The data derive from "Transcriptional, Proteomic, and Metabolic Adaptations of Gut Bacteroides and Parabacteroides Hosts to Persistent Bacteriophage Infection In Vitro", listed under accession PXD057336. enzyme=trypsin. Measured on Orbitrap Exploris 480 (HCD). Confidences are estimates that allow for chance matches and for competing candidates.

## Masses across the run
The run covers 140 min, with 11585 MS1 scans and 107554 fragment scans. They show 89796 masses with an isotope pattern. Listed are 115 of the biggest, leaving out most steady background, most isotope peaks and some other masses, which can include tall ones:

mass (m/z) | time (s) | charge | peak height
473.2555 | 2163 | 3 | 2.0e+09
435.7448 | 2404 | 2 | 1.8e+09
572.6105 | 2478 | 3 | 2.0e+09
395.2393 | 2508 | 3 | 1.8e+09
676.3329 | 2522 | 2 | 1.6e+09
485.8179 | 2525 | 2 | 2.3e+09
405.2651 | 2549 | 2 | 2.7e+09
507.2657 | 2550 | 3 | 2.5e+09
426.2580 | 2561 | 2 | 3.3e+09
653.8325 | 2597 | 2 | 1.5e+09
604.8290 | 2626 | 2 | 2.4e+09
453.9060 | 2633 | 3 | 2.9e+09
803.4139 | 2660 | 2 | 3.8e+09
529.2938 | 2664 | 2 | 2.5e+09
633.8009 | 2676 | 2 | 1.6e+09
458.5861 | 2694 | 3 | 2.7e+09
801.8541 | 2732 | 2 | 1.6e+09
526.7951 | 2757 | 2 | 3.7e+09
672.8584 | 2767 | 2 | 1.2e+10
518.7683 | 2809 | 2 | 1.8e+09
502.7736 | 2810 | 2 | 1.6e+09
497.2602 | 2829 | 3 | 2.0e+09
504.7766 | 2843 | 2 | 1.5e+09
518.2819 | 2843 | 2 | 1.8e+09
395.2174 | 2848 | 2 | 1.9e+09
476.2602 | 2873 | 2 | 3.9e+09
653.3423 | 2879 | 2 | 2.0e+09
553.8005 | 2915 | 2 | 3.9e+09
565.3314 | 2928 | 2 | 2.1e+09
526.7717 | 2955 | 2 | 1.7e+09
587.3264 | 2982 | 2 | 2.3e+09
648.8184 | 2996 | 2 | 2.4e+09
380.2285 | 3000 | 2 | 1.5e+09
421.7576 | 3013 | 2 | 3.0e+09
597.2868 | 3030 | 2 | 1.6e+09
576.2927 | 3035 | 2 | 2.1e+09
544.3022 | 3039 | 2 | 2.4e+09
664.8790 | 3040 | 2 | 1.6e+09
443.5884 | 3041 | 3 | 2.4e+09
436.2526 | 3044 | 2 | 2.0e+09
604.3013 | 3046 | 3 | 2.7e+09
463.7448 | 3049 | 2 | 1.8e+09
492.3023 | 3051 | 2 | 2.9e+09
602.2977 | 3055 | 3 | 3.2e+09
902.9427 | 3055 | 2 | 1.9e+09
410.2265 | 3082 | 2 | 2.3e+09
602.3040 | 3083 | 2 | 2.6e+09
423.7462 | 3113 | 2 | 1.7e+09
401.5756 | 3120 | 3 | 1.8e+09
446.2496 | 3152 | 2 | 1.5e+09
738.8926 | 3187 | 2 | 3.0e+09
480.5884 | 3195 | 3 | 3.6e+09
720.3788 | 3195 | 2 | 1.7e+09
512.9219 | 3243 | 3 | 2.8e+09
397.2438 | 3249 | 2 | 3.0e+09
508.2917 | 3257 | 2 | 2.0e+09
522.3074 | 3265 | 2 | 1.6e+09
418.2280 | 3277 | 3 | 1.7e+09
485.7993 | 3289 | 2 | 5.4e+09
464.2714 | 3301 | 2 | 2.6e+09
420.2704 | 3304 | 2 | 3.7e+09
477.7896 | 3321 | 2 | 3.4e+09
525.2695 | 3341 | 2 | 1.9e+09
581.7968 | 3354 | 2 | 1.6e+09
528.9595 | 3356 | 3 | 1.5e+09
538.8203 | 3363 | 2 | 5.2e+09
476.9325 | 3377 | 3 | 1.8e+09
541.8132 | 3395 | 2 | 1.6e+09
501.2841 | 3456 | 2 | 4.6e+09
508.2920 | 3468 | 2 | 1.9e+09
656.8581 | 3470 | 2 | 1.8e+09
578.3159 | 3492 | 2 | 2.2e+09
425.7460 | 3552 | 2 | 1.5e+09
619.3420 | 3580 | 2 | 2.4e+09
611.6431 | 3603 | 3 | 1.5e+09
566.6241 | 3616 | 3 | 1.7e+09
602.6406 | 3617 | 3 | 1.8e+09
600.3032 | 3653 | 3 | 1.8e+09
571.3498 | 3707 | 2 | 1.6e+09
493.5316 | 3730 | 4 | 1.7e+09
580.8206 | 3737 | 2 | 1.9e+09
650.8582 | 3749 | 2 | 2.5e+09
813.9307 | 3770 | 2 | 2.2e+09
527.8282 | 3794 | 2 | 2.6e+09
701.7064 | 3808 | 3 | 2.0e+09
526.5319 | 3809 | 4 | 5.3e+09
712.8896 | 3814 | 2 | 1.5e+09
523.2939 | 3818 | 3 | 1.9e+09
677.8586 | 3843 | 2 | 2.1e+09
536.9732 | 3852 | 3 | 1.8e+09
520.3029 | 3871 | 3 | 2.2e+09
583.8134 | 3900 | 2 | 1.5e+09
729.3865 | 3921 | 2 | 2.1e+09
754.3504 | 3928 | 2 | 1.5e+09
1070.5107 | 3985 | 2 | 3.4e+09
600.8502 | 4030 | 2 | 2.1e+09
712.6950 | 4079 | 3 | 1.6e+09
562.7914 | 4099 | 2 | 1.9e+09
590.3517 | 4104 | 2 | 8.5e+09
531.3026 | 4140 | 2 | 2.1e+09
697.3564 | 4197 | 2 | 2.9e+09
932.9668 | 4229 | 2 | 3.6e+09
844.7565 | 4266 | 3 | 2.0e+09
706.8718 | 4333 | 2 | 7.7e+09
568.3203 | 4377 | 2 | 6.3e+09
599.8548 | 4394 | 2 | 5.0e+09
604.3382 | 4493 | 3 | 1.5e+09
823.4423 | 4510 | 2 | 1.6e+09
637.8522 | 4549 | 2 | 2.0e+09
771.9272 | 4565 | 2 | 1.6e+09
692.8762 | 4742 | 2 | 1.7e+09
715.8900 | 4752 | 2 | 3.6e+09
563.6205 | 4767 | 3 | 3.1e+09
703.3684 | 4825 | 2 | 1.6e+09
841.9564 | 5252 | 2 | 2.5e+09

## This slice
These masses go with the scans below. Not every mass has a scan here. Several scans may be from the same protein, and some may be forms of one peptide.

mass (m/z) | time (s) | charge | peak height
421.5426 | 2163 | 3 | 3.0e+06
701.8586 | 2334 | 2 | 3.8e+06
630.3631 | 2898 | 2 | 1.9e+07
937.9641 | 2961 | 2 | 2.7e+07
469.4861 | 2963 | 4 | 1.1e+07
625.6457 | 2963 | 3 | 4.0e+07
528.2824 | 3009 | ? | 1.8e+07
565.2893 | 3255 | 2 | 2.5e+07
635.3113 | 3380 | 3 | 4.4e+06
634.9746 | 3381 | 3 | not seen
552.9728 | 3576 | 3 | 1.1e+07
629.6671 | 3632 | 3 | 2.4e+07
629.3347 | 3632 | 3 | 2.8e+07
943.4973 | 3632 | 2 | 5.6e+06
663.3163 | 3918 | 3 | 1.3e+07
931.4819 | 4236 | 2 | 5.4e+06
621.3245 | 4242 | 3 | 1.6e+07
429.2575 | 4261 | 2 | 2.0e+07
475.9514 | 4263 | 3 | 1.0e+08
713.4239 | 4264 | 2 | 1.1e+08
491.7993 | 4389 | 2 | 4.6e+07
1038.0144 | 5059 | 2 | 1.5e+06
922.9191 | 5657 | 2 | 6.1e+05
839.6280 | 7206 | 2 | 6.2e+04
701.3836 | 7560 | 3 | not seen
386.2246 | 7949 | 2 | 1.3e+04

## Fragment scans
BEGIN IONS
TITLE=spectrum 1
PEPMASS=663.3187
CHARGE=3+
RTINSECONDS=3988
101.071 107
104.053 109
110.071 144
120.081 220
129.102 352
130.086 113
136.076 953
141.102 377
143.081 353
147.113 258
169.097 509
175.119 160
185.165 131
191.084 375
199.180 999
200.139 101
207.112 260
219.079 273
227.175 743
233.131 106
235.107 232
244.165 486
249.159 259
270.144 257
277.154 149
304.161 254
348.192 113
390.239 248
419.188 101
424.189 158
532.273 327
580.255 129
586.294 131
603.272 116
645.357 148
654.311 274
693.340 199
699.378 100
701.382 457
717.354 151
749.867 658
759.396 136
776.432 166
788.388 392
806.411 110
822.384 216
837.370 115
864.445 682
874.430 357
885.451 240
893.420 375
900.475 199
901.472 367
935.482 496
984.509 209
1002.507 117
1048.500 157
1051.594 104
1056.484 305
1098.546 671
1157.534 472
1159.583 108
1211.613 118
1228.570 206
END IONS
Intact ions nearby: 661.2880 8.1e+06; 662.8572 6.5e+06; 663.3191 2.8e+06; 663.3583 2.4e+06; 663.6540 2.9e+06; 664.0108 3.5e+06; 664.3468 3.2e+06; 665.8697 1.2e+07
Top hit: SMASLPDQSSVWLHSNTK 0.90
Annotated peaks: 101.071 imm(Q) | 104.053 imm(M) | 110.071 imm(H) | 129.102 y_1-H2O | 130.086 y_1-NH3 | 147.113 y_1 | 191.084 a_2 | 219.079 b_2 | 586.294 y_5 | 699.378 y_6 | 749.867 y_13²⁺ | 806.411 y_14²⁺ | 885.451 y_7
Further peaks fit a co-eluting peptide: AGLTTEKEATIDNIIDER, charge 3, m/z 663.68; its peaks: 175.119 y_1 | 304.161 y_2 | 419.188 y_3 | 532.273 y_4 | 645.357 y_5 | 701.382 b_7 | 759.396 y_6 | 874.430 y_7 | 1002.507 b_10

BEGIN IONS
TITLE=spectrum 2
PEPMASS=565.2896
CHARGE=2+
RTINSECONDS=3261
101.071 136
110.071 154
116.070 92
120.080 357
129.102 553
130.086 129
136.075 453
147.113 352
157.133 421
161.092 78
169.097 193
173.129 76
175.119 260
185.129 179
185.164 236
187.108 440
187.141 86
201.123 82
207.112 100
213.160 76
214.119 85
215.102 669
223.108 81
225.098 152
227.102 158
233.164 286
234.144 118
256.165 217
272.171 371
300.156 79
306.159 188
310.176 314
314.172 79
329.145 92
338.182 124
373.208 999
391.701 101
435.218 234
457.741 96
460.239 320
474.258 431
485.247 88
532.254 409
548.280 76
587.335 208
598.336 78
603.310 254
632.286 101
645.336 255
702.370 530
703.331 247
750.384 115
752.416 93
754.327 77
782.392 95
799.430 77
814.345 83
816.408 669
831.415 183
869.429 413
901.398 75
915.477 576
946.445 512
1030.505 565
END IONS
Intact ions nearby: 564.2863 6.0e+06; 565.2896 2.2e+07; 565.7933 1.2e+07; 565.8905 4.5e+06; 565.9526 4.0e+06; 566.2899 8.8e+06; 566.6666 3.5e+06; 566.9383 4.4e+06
Top hit: VDVNDLTPEK 0.99
Annotated peaks: 129.102 y_1-H2O | 130.086 y_1-NH3 | 147.113 y_1 | 187.108 a_2 | 215.102 b_2 | 314.172 b_3 | 329.145 DVN internal | 373.208 y_3 | 474.258 y_4 | 587.335 y_5 | 702.370 y_6 | 816.408 y_7 | 915.477 y_8 | 1030.505 y_9

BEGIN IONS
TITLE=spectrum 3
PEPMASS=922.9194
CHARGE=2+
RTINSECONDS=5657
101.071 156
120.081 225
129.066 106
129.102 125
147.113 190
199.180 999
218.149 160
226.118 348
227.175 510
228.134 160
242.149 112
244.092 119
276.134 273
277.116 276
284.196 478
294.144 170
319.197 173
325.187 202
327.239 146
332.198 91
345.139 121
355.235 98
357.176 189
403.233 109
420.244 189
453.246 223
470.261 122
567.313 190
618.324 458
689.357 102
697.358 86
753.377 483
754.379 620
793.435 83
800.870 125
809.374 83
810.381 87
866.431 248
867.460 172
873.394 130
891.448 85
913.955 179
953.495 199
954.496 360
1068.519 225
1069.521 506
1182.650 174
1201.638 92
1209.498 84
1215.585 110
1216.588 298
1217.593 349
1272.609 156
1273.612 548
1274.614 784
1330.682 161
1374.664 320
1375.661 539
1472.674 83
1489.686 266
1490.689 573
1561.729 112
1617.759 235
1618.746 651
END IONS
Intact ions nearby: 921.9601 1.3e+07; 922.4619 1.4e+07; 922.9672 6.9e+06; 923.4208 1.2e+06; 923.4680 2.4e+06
Top hit: AYFEASEGAETAPQVQF 0.60
Annotated peaks: 101.071 imm(Q) | 120.081 imm(F) | 276.134 y_2-H2O | 277.116 y_2-NH3 | 294.144 y_2 | 618.324 y_5 | 689.357 y_6 | 1209.498 b_12-H2O
Further peaks fit a co-eluting peptide: LLGADTGFDSIGEFTTAK, charge 2, m/z 921.96; its peaks: 147.113 y_1 | 218.149 y_2 | 227.175 b_2 | 284.196 b_3 | 319.197 y_3 | 355.235 b_4 | 420.244 y_4 | 470.261 b_5 | 567.313 y_5 | 753.377 y_7 | 953.495 y_9 | 1068.519 y_10 | 1215.585 y_11 | 1272.609 y_12

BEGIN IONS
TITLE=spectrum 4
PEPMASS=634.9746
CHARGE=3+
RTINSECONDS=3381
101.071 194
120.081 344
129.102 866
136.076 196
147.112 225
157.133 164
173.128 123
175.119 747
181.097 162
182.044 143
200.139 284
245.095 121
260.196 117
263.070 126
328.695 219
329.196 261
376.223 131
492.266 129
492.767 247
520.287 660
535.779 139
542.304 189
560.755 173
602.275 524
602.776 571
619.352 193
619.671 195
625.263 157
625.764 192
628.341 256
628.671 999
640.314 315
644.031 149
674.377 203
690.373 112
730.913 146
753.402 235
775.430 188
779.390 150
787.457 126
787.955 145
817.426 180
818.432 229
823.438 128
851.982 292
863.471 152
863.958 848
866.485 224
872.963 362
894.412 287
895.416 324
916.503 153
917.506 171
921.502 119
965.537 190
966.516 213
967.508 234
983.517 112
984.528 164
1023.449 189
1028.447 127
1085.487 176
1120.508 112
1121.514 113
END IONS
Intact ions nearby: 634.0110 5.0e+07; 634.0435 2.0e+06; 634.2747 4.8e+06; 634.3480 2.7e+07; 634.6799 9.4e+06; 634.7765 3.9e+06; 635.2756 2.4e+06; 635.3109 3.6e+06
Top hit: ISC(cam)NYQDGVLIAEQHR 0.90
Annotated peaks: 101.071 imm(Q) | 136.076 imm(Y) | 173.128 a_2 | 175.119 y_1 | 640.314 y_5 | 753.402 y_6 | 866.485 y_7 | 895.416 y_15²⁺

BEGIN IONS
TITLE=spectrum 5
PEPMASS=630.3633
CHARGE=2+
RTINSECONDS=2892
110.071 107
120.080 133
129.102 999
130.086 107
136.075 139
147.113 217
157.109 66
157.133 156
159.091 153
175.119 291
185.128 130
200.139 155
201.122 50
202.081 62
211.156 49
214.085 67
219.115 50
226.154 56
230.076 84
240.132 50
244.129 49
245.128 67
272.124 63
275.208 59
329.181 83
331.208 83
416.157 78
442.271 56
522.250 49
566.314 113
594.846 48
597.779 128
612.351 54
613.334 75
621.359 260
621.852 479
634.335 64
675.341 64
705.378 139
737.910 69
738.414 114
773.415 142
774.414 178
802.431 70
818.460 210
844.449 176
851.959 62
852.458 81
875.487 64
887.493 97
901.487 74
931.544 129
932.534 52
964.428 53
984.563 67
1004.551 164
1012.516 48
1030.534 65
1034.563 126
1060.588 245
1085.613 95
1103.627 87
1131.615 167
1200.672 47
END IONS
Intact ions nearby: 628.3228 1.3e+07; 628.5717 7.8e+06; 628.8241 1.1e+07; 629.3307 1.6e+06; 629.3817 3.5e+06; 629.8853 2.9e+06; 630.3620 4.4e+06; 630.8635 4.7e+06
Top hit: KPFIVQTDGVR 0.98
Annotated peaks: 120.080 imm(F) | 157.109 y_1-H2O | 175.119 y_1 | 226.154 b_2 | 272.124 DGV internal | 331.208 y_3 | 566.314 y_10²⁺ | 621.359 parent-H2O²⁺ | 621.852 parent-NH3²⁺ | 675.341 y_6 | 774.414 y_7 | 887.493 y_8 | 1034.563 y_9 | 1131.615 y_10
Further peaks fit a co-eluting peptide: AKEIIATVSAEK, charge 2, m/z 630.36; its peaks: 147.113 y_1 | 200.139 b_2 | 329.181 b_3 | 705.378 y_7 | 818.460 y_8 | 931.544 y_9 | 1060.588 y_10

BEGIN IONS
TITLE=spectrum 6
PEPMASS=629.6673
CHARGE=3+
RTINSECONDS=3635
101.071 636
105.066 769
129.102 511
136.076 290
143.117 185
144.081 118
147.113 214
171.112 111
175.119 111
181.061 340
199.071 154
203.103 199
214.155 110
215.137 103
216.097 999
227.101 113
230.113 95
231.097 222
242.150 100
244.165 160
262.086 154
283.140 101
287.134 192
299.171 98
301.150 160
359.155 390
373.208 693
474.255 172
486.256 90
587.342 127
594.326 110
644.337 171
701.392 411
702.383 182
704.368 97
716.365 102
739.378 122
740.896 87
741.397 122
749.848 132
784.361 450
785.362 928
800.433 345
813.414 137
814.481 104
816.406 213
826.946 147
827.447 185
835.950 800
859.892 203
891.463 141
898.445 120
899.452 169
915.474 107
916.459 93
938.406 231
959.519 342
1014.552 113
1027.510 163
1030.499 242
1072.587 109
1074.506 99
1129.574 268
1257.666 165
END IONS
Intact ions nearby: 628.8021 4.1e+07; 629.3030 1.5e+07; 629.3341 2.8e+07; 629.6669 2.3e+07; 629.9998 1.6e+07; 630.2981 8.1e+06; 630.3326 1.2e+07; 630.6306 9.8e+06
Top hit: SQATQIKVDVNDLTPEK as its M+1 isotope 0.99
Annotated peaks: 101.071 imm(Q) | 129.102 y_1-H2O | 147.113 y_1 | 199.071 b_2-NH3 | 216.097 b_2 | 283.140 QAT-H2O internal | 287.134 b_3 | 301.150 QAT internal | 373.208 y_3 | 474.255 y_4 | 486.256 b_9²⁺ | 587.342 y_5 | 740.896 y_13-H2O²⁺ | 741.397 y_13-NH3²⁺ | 800.433 y_14²⁺ | 816.406 y_7 | 826.946 y_15-H2O²⁺ | 827.447 y_15-H2O²⁺ iso1 | 835.950 y_15²⁺ | 891.463 y_16-NH3²⁺ | 898.445 y_8-NH3 | 899.452 y_8-NH3 iso1 | 915.474 y_8 | 1030.499 y_9 | 1129.574 y_10 | 1257.666 y_11

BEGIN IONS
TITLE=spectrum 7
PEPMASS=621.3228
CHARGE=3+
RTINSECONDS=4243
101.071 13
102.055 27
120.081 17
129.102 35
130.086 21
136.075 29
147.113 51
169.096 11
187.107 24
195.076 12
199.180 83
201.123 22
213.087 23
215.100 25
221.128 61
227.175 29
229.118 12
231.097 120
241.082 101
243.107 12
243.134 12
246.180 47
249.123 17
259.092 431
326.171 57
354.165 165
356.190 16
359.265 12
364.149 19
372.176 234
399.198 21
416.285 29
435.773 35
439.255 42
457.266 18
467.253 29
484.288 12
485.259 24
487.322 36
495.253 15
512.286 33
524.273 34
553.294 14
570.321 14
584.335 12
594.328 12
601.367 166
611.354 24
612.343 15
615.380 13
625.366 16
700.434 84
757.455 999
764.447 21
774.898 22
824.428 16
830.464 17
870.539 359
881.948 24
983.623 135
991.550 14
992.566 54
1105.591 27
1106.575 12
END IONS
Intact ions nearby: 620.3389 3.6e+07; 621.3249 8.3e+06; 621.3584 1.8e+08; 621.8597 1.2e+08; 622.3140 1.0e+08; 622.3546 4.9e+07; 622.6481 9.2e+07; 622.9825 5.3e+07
Compared with scan 2, the neutral mass is about 732.38 Da heavier. Shared peaks include that scan's b_2 and y_1. Moved by the same mass: that scan's y_3 to 1105.591 (y_9 here).
Top hit: VDVNDLTPEKLAEYQK 0.90
Annotated peaks: 101.071 imm(Q) | 102.055 imm(E) | 129.102 y_1-H2O | 130.086 y_1-NH3 | 136.075 imm(Y) | 147.113 y_1 | 187.107 a_2 | 215.100 b_2 | 553.294 y_9²⁺ | 774.898 y_13²⁺ | 824.428 y_14²⁺ | 881.948 y_15²⁺ | 1105.591 y_9
Further peaks fit a co-eluting peptide: EELIGVNAGIVK, charge 2, m/z 621.36; its peaks: 246.180 y_2 | 259.092 b_2 | 359.265 y_3 | 372.176 b_3 | 416.285 y_4 | 485.259 b_4 | 487.322 y_5 | 601.367 y_6 | 700.434 y_7 | 757.455 y_8 | 870.539 y_9 | 983.623 y_10

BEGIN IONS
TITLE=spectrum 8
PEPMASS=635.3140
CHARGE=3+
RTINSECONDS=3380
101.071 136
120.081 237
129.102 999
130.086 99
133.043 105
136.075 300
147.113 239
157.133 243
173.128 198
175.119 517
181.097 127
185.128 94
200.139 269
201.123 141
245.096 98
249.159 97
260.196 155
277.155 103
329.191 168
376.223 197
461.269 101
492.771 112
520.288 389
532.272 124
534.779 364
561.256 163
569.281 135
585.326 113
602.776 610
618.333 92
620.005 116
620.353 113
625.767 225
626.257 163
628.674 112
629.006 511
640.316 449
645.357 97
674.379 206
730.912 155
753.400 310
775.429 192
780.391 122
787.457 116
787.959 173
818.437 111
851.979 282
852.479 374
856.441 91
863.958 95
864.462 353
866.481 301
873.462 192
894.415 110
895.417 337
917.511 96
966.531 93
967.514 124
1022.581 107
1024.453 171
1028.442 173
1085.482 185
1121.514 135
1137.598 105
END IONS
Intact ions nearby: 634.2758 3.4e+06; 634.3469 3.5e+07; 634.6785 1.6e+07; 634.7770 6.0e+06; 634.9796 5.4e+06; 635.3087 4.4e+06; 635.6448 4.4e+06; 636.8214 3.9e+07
Top hit: ISC(cam)NYQDGVLIAEQHR as its M+1 isotope 0.99
Annotated peaks: 101.071 imm(Q) | 133.043 imm(C(cam)) | 136.075 imm(Y) | 173.128 a_2 | 175.119 y_1 | 201.123 b_2 | 569.281 y_4 | 640.316 y_5 | 753.400 y_6 | 866.481 y_7 | 895.417 y_15²⁺ | 1022.581 y_9 | 1137.598 y_10

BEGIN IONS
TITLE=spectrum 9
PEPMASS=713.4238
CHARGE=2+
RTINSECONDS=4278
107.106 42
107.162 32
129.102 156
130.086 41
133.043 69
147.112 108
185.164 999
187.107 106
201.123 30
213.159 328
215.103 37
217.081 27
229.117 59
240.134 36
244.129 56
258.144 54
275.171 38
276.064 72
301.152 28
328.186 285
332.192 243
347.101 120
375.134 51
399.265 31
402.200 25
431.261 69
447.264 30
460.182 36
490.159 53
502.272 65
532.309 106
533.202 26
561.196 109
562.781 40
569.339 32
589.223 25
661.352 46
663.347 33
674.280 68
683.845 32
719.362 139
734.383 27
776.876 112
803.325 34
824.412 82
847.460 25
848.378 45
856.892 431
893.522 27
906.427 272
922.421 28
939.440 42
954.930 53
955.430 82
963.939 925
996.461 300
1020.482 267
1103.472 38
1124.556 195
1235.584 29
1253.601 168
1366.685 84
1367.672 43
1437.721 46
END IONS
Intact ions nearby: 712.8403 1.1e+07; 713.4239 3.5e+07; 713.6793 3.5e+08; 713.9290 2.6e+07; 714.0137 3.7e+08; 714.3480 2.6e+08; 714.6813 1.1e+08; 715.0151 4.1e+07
Top hit: RADLIPNLVSTVK 0.90
Annotated peaks: 129.102 y_1-H2O | 130.086 y_1-NH3 | 147.112 y_1 | 447.264 b_8²⁺ | 569.339 b_5 | 893.522 b_8
Further peaks fit a co-eluting peptide: VLDVC(cam)DALEKGDYETVGQK, charge 3, m/z 713.68; its peaks: 213.159 b_2 | 275.171 y_2 | 328.186 b_3 | 332.192 y_3 | 431.261 y_4 | 532.309 y_5 | 661.352 y_6 | 824.412 y_7 | 939.440 y_8 | 996.461 y_9 | 1124.556 y_10 | 1253.601 y_11 | 1366.685 y_12 | 1437.721 y_13

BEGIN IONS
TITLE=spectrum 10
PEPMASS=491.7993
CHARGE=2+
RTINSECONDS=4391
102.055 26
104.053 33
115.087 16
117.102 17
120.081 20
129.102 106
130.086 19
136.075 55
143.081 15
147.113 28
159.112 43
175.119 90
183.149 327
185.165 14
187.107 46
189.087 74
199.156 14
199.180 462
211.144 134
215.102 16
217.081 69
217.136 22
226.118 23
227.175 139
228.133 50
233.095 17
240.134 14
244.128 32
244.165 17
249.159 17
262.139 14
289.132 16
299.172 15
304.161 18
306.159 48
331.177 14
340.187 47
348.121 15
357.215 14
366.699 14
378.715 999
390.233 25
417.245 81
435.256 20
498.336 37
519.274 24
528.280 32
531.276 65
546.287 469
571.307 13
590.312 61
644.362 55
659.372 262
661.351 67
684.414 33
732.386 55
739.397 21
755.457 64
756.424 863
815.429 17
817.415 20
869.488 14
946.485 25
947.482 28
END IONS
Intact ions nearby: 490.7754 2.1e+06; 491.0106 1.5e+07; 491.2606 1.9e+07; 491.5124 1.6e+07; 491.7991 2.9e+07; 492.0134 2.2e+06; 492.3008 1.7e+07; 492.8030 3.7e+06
Top hit: not identified
Seems to contain ions of: VSEMIDKLVDVAAAEKDK, charge 4, m/z 491.01; its peaks: 147.113 y_1 | 187.107 b_2 | 262.139 y_2 | 390.233 y_3 | 519.274 y_4 | 590.312 y_5 | 661.351 y_6 | 732.386 y_7 | 946.485 y_9

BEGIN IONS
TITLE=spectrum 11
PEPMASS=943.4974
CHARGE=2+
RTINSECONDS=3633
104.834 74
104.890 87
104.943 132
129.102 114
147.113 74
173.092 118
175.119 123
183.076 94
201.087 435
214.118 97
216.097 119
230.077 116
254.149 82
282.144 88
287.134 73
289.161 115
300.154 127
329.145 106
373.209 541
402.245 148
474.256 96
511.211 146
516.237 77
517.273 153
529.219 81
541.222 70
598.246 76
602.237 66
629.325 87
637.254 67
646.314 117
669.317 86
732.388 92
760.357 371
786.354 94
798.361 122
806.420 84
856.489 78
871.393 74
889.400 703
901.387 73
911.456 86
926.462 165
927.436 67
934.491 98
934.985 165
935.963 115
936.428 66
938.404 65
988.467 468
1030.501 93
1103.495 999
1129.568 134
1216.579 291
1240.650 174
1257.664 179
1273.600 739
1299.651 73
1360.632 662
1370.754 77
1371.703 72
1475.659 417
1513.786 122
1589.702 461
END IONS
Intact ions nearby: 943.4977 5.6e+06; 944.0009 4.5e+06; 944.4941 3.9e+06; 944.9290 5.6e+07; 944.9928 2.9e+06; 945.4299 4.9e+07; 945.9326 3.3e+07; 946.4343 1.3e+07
Against scan 2, this peptide measures about 756.42 Da heavier. The peaks in common include scan 2's y_1, y_3, y_4 and y_9.
Top hit: SQATQIKVDVNDLTPEK 0.99
Annotated peaks: 129.102 y_1-H2O | 147.113 y_1 | 216.097 b_2 | 287.134 b_3 | 373.209 y_3 | 474.256 y_4 | 516.237 b_5 | 629.325 b_6 | 856.489 b_8 | 934.491 parent-H2O²⁺ | 934.985 parent-NH3²⁺ | 1030.501 y_9 | 1129.568 y_10 | 1240.650 y_11-NH3 | 1257.664 y_11 | 1299.651 b_12 | 1370.754 y_12 | 1513.786 b_14

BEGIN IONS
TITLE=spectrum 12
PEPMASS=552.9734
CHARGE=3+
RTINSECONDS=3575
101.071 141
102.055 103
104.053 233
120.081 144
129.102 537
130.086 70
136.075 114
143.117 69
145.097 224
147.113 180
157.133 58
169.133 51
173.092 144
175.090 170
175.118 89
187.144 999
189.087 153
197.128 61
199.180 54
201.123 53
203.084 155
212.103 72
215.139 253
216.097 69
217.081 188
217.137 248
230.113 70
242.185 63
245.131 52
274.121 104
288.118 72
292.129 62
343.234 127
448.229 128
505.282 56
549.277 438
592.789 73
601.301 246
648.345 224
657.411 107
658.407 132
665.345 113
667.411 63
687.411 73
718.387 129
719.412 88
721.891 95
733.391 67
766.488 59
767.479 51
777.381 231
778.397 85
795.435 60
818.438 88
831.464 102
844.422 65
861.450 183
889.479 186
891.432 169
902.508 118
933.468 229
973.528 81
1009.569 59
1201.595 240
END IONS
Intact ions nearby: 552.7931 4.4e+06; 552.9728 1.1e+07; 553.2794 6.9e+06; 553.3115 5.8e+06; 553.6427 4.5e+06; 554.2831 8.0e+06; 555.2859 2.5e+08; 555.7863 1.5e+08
Top hit: TIIKPNVNEVTWSR 0.99
Annotated peaks: 102.055 imm(E) | 175.118 y_1 | 187.144 a_2 | 197.128 b_2-H2O | 215.139 b_2 | 448.229 y_3 | 505.282 b_9²⁺ | 549.277 y_4 | 592.789 y_10-NH3²⁺ | 601.301 y_10²⁺ | 648.345 y_5 | 665.345 y_11²⁺ | 667.411 b_6 | 721.891 y_12²⁺ | 733.391 b_13-NH3²⁺ | 766.488 b_7 | 777.381 y_6 | 891.432 y_7 | 1009.569 b_9 | 1201.595 y_10

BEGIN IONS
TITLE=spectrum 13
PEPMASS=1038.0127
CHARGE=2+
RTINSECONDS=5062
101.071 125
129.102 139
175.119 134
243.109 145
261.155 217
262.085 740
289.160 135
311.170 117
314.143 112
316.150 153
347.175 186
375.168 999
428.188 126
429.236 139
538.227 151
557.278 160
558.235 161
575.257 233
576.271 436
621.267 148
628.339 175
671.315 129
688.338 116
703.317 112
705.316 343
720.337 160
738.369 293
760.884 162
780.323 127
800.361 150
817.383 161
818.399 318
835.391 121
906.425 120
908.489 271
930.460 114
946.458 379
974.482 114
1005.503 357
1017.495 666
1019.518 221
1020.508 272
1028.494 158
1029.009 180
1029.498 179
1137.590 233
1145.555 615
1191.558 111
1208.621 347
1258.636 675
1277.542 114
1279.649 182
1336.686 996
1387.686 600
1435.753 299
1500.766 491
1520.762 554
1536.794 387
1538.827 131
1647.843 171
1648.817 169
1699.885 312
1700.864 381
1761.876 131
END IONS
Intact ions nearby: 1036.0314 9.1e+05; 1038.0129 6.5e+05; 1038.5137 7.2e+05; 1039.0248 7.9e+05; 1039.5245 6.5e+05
Top hit: ANQNFLELQAQLEGTENR 0.99
Annotated peaks: 101.071 imm(Q) | 175.119 y_1 | 289.160 y_2 | 314.143 b_3 | 428.188 b_4 | 558.235 b_5-NH3 | 575.257 b_5 | 576.271 y_5 | 671.315 b_6-NH3 | 688.338 b_6 | 705.316 y_6 | 800.361 b_7-NH3 | 817.383 b_7 | 818.399 y_7 | 930.460 b_8 | 946.458 y_8 | 1017.495 y_9 | 1029.009 parent-H2O²⁺ | 1029.498 parent-NH3²⁺ | 1145.555 y_10 | 1258.636 y_11 | 1387.686 y_12 | 1500.766 y_13 | 1647.843 y_14 | 1761.876 y_15

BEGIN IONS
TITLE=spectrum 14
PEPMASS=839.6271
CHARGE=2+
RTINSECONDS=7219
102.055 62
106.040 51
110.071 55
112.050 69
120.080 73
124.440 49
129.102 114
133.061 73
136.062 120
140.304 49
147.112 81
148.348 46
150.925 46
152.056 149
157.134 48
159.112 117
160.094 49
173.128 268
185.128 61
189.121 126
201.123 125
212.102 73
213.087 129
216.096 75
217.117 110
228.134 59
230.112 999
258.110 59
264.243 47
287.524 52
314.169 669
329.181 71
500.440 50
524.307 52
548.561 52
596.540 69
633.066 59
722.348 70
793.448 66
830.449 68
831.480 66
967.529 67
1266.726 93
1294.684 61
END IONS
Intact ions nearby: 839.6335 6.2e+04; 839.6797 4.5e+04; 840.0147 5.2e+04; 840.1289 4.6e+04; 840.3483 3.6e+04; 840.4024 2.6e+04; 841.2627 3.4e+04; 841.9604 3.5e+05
Top hit: no reliable match

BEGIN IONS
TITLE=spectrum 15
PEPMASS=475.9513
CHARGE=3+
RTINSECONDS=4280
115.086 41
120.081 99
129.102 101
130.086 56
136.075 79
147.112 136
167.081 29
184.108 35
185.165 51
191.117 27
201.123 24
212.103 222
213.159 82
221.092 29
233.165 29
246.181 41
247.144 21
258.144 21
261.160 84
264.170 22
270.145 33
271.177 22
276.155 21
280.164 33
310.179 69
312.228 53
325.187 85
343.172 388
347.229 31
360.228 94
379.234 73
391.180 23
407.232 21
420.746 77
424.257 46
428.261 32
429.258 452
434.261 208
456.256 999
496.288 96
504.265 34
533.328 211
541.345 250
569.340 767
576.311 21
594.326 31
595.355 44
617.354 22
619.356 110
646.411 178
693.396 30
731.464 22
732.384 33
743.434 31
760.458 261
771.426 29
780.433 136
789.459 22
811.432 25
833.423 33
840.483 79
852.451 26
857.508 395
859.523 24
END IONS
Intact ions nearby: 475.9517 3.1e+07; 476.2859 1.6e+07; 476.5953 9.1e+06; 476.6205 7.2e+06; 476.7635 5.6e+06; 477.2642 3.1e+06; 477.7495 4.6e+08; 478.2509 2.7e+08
Top hit: RADLIPNLVSTVK 0.99
Annotated peaks: 129.102 y_1-H2O | 130.086 y_1-NH3 | 147.112 y_1 | 184.108 PN-CO internal | 185.165 LV-CO internal | 201.123 TV internal | 212.103 PN internal | 213.159 LV internal | 246.181 y_2 | 325.187 b_6-NH3²⁺ | 343.172 b_3 | 347.229 y_3 | 420.746 y_8-NH3²⁺ | 424.257 PNLV internal | 428.261 a_4 | 429.258 y_8²⁺ | 434.261 y_4 | 456.256 b_4 | 533.328 y_5 | 541.345 a_5 | 569.340 b_5 | 646.411 y_6 | 743.434 y_7-NH3 | 760.458 y_7 | 780.433 b_7 | 840.483 y_8-NH3 | 857.508 y_8
Further peaks fit a co-eluting peptide: RLPEVTDLIDEK, charge 3, m/z 476.60; its peaks: 276.155 y_2 | 391.180 y_3 | 496.288 b_4 | 504.265 y_4 | 595.355 b_5 | 617.354 y_5 | 811.432 b_7 | 833.423 y_7

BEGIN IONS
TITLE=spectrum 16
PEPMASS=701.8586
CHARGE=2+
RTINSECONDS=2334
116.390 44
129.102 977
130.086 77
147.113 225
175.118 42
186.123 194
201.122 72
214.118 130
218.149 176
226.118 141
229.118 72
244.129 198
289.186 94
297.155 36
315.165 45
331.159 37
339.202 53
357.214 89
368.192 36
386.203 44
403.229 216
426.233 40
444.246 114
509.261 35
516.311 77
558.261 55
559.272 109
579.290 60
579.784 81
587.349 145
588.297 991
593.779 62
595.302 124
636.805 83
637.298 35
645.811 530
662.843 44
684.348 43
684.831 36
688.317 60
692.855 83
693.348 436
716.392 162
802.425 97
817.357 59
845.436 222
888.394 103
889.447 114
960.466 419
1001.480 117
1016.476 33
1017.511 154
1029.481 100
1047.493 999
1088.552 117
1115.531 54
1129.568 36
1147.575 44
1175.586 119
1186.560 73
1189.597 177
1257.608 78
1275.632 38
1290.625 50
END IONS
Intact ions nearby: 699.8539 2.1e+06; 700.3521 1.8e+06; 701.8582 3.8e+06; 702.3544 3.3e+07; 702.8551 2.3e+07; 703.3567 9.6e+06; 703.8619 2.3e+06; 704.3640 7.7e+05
Top hit: NVTAGANPM(ox)DLKR 0.90
Annotated peaks: 175.118 y_1 | 186.123 a_2 | 214.118 b_2 | 297.155 b_3-H2O | 315.165 b_3 | 368.192 b_4-H2O | 386.203 b_4 | 509.261 y_9²⁺ | 595.302 y_11²⁺ | 692.855 parent-H2O²⁺ | 693.348 parent-NH3²⁺ | 889.447 y_7 | 1017.511 y_9 | 1088.552 y_10 | 1189.597 y_11
Further peaks fit a co-eluting peptide: LDKSDEEAINAAK, charge 2, m/z 702.35; its peaks: 147.113 y_1 | 218.149 y_2 | 229.118 b_2 | 289.186 y_3 | 357.214 b_3 | 403.229 y_4 | 444.246 b_4 | 516.311 y_5 | 559.272 b_5 | 587.349 y_6 | 688.317 b_6 | 716.392 y_7 | 817.357 b_7 | 845.436 y_8 | 888.394 b_8 | 960.466 y_9 | 1001.480 b_9 | 1047.493 y_10 | 1175.586 y_11 | 1186.560 b_11

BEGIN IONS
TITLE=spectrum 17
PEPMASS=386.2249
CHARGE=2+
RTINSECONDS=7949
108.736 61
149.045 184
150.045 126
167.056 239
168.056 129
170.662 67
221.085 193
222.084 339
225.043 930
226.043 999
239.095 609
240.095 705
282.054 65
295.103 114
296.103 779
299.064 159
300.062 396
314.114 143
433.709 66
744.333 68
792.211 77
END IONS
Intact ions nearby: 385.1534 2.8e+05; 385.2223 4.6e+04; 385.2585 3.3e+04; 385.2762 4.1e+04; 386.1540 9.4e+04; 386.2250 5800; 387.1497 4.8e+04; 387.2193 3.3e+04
Top hit: (pyro)-QAMVVLK 0.60
Annotated peaks: 296.103 b_3-H2O | 314.114 b_3

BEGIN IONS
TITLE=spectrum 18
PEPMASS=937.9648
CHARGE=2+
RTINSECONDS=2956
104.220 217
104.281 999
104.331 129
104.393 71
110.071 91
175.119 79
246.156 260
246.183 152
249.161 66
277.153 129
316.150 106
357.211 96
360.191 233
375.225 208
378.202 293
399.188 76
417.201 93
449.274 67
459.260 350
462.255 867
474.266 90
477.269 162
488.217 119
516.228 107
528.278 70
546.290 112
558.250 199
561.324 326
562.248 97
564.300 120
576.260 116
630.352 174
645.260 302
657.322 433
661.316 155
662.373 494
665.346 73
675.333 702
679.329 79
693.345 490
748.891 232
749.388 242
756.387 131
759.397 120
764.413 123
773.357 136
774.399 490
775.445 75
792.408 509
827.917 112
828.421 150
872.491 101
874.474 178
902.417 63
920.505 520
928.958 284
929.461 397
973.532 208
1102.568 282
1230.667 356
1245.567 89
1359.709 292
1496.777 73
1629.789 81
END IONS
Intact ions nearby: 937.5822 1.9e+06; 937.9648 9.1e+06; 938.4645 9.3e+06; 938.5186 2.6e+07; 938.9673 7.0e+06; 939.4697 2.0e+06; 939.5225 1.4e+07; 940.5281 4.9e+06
Top hit: GYASHEKETLEGVVEAR 0.99
Annotated peaks: 110.071 imm(H) | 175.119 y_1 | 246.156 y_2 | 474.266 y_4 | 516.228 b_5 | 630.352 y_6 | 645.260 b_6 | 748.891 y_13²⁺ | 749.388 y_13²⁺ iso1 | 759.397 y_7 | 773.357 b_7 | 792.408 y_14²⁺ | 827.917 y_15²⁺ | 828.421 y_15²⁺ iso1 | 872.491 y_8 | 902.417 b_8 | 928.958 parent-H2O²⁺ | 929.461 parent-NH3²⁺ | 973.532 y_9 | 1102.568 y_10 | 1230.667 y_11 | 1245.567 b_11 | 1359.709 y_12 | 1496.777 y_13 | 1629.789 b_15

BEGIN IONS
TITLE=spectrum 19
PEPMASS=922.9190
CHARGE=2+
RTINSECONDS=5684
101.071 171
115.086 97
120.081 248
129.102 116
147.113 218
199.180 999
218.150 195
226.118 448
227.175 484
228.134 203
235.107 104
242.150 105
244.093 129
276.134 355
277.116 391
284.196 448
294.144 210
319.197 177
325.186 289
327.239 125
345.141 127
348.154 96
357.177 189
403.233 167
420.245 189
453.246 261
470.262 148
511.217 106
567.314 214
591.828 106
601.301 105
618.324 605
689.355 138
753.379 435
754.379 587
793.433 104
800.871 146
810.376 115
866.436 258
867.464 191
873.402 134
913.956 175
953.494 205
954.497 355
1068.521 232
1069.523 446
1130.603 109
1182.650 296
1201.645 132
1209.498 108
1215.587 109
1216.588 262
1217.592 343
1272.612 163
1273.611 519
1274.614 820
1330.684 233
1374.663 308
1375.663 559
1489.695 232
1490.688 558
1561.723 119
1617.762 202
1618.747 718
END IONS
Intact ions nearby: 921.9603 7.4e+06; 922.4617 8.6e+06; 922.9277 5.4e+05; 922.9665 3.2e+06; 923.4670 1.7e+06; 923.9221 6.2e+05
Top hit: AYFEASEGAETAPQVQF 0.90
Annotated peaks: 101.071 imm(Q) | 120.081 imm(F) | 235.107 b_2 | 276.134 y_2-H2O | 277.116 y_2-NH3 | 294.144 y_2 | 511.217 b_4 | 601.301 y_5-NH3 | 618.324 y_5 | 689.355 y_6 | 1209.498 b_12-H2O
Further peaks fit a co-eluting peptide: LLGADTGFDSIGEFTTAK, charge 2, m/z 921.96; its peaks: 147.113 y_1 | 218.150 y_2 | 227.175 b_2 | 284.196 b_3 | 319.197 y_3 | 420.245 y_4 | 470.262 b_5 | 567.314 y_5 | 753.379 y_7 | 953.494 y_9 | 1068.521 y_10 | 1215.587 y_11 | 1272.612 y_12

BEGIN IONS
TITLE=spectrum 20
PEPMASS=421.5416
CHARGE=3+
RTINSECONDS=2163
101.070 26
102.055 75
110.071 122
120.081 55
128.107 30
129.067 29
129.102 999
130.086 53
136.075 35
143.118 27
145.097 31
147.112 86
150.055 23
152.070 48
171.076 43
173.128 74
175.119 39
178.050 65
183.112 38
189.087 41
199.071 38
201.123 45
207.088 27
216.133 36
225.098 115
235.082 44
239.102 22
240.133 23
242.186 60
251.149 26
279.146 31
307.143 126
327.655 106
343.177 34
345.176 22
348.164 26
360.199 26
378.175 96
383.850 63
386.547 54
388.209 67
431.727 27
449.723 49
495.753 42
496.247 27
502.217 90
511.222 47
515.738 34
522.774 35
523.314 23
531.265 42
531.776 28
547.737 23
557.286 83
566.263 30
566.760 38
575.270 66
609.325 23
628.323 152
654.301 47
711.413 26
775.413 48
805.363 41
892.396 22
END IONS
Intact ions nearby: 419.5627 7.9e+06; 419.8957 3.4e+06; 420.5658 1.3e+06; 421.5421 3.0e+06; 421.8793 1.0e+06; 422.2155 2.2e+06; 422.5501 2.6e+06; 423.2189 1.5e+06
Top hit: not identified

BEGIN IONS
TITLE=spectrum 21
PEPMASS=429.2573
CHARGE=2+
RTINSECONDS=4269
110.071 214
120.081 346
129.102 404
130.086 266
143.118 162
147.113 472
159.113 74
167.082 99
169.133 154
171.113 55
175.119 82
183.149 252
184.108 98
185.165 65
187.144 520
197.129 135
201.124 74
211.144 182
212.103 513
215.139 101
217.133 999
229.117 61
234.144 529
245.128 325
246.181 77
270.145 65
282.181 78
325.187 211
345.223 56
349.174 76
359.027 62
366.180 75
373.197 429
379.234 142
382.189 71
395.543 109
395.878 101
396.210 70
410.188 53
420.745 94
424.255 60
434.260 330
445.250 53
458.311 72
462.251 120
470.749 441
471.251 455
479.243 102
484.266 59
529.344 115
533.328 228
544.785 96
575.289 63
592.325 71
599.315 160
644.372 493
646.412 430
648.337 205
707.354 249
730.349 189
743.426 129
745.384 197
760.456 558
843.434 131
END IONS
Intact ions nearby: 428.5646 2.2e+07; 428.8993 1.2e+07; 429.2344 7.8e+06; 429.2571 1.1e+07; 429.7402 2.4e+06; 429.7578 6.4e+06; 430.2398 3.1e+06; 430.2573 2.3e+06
Relative to scan 15, this peptide measures about 568.33 Da lighter. The two peak together, so the shorter may have broken off the longer in the ion source. Recurring here: scan 15's y_1, y_2, y_4, y_5, y_6 and y_7. Moved by the same mass: that scan's b_7 to 212.103 (b_2 here).
Top hit: PNLVSTVK 0.99
Annotated peaks: 129.102 y_1-H2O | 130.086 y_1-NH3 | 147.113 y_1 | 184.108 a_2 | 212.103 b_2 | 246.181 y_2 | 325.187 b_3 | 420.745 parent-NH3²⁺ | 424.255 b_4 | 434.260 y_4 | 533.328 y_5 | 646.412 y_6 | 743.426 y_7-NH3 | 760.456 y_7

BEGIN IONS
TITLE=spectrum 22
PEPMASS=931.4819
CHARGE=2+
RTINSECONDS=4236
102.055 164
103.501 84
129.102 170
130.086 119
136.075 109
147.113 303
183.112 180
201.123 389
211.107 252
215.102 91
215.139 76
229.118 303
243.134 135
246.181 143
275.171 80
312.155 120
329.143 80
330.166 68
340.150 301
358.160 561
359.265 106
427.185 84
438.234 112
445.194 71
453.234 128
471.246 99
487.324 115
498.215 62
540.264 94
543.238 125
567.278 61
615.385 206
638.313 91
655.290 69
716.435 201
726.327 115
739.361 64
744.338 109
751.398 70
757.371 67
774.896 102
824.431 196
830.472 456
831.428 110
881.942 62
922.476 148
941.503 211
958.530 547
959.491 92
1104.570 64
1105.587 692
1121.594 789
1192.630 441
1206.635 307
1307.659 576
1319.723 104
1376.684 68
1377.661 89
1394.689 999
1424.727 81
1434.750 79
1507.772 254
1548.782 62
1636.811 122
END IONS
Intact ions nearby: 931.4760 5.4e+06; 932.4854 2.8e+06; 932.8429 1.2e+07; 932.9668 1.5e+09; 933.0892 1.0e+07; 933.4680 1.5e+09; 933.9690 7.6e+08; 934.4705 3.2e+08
The same neutral mass as scan 7, at another charge and at about the same time. Recurring here: that scan's b_2, y_1, y_9, y_13²⁺, y_14²⁺ and y_15²⁺.
Top hit: VDVNDLTPEKLAEYQK 0.99
Annotated peaks: 102.055 imm(E) | 129.102 y_1-H2O | 130.086 y_1-NH3 | 136.075 imm(Y) | 147.113 y_1 | 215.102 b_2 | 275.171 y_2 | 312.155 DLT-H2O internal | 329.143 DVN internal | 330.166 DLT internal | 438.234 y_3 | 543.238 b_5 | 567.278 y_4 | 638.313 y_5 | 739.361 b_7-H2O | 751.398 y_6 | 757.371 b_7 | 774.896 y_13²⁺ | 824.431 y_14²⁺ | 881.942 y_15²⁺ | 922.476 parent-H2O²⁺ | 1105.587 y_9 | 1206.635 y_10 | 1319.723 y_11 | 1424.727 b_13 | 1434.750 y_12 | 1548.782 y_13

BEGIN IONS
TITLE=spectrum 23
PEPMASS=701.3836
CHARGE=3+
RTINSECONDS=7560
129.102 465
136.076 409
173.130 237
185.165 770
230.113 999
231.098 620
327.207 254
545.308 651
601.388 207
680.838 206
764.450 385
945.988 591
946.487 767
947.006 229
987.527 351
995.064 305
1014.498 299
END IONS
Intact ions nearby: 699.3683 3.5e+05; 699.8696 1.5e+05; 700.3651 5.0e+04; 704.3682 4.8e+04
Top hit: unknown

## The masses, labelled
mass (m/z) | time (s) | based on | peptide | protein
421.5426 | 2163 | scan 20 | unknown | -
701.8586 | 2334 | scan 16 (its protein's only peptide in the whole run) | NVTAGANPM(ox)DLKR | groEL (rests on one peptide)
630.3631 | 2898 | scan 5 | KPFIVQTDGVR | DUF4974 domain-containing protein (A0A414L2S5)
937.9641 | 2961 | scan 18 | GYASHEKETLEGVVEAR | LemA family protein (A0A3E4KUB2)
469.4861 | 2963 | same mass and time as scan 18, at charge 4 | GYASHEKETLEGVVEAR | LemA family protein (A0A3E4KUB2)
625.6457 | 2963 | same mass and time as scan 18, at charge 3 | GYASHEKETLEGVVEAR | LemA family protein (A0A3E4KUB2)
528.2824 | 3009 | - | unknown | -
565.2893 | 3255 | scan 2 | VDVNDLTPEK | LemA family protein (A0A3E4KUB2)
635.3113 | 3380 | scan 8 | ISC(cam)NYQDGVLIAEQHR as its M+1 isotope | Colicin I receptor (A0A6N2V8P1)
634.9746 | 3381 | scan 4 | ISC(cam)NYQDGVLIAEQHR | Colicin I receptor (A0A6N2V8P1)
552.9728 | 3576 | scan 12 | TIIKPNVNEVTWSR | Colicin I receptor (A0A6N2V8P1)
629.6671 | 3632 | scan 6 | SQATQIKVDVNDLTPEK as its M+1 isotope | LemA family protein (A0A3E4KUB2)
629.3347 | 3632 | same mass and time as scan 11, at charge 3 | SQATQIKVDVNDLTPEK | LemA family protein (A0A3E4KUB2)
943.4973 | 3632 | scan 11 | SQATQIKVDVNDLTPEK | LemA family protein (A0A3E4KUB2)
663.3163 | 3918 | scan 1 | SMASLPDQSSVWLHSNTK | DUF4974 domain-containing protein (A0A414L2S5)
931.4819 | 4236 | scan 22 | VDVNDLTPEKLAEYQK | LemA family protein (A0A3E4KUB2)
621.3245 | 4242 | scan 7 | VDVNDLTPEKLAEYQK | LemA family protein (A0A3E4KUB2)
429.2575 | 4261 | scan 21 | PNLVSTVK | LemA family protein (A0A3E4KUB2)
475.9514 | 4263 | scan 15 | RADLIPNLVSTVK | LemA family protein (A0A3E4KUB2)
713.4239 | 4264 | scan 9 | RADLIPNLVSTVK | LemA family protein (A0A3E4KUB2)
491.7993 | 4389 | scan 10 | unknown | -
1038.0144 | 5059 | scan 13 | ANQNFLELQAQLEGTENR | LemA family protein (A0A3E4KUB2)
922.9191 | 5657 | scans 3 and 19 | AYFEASEGAETAPQVQF | LemA family protein (A0A3E4KUB2)
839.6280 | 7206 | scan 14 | unknown | -
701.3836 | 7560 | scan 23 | unknown | -
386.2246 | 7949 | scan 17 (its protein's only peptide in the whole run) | (pyro)-QAMVVLK (uncertain) | Lipoprotein releasing system transmembrane permease (Q8A3W6), if the peptide is right (rests on one peptide)

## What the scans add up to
- Scans 1 and 5: 2 peptides of DUF4974 domain-containing protein (DW712_20535, A0A414L2S5, Bacteroides intestinalis). These scans cover residues 130-147 and 177-187 of its 330 residues.
- Scans 2, 6, 7, 9, 11, 13, 15, 18, 19, 21 and 22: 8 peptides of LemA family protein (DWX27_08780, A0A3E4KUB2, Bacteroides intestinalis). These scans cover residues 47-99, 123-140 and 177-193 of its 193 residues. Scan 3 may belong here too.
- Scans 4, 8 and 12: 2 peptides of Colicin I receptor (cirA_1, A0A6N2V8P1, Bacteroides intestinalis). These scans cover residues 706-719 and 892-907 of its 978 residues.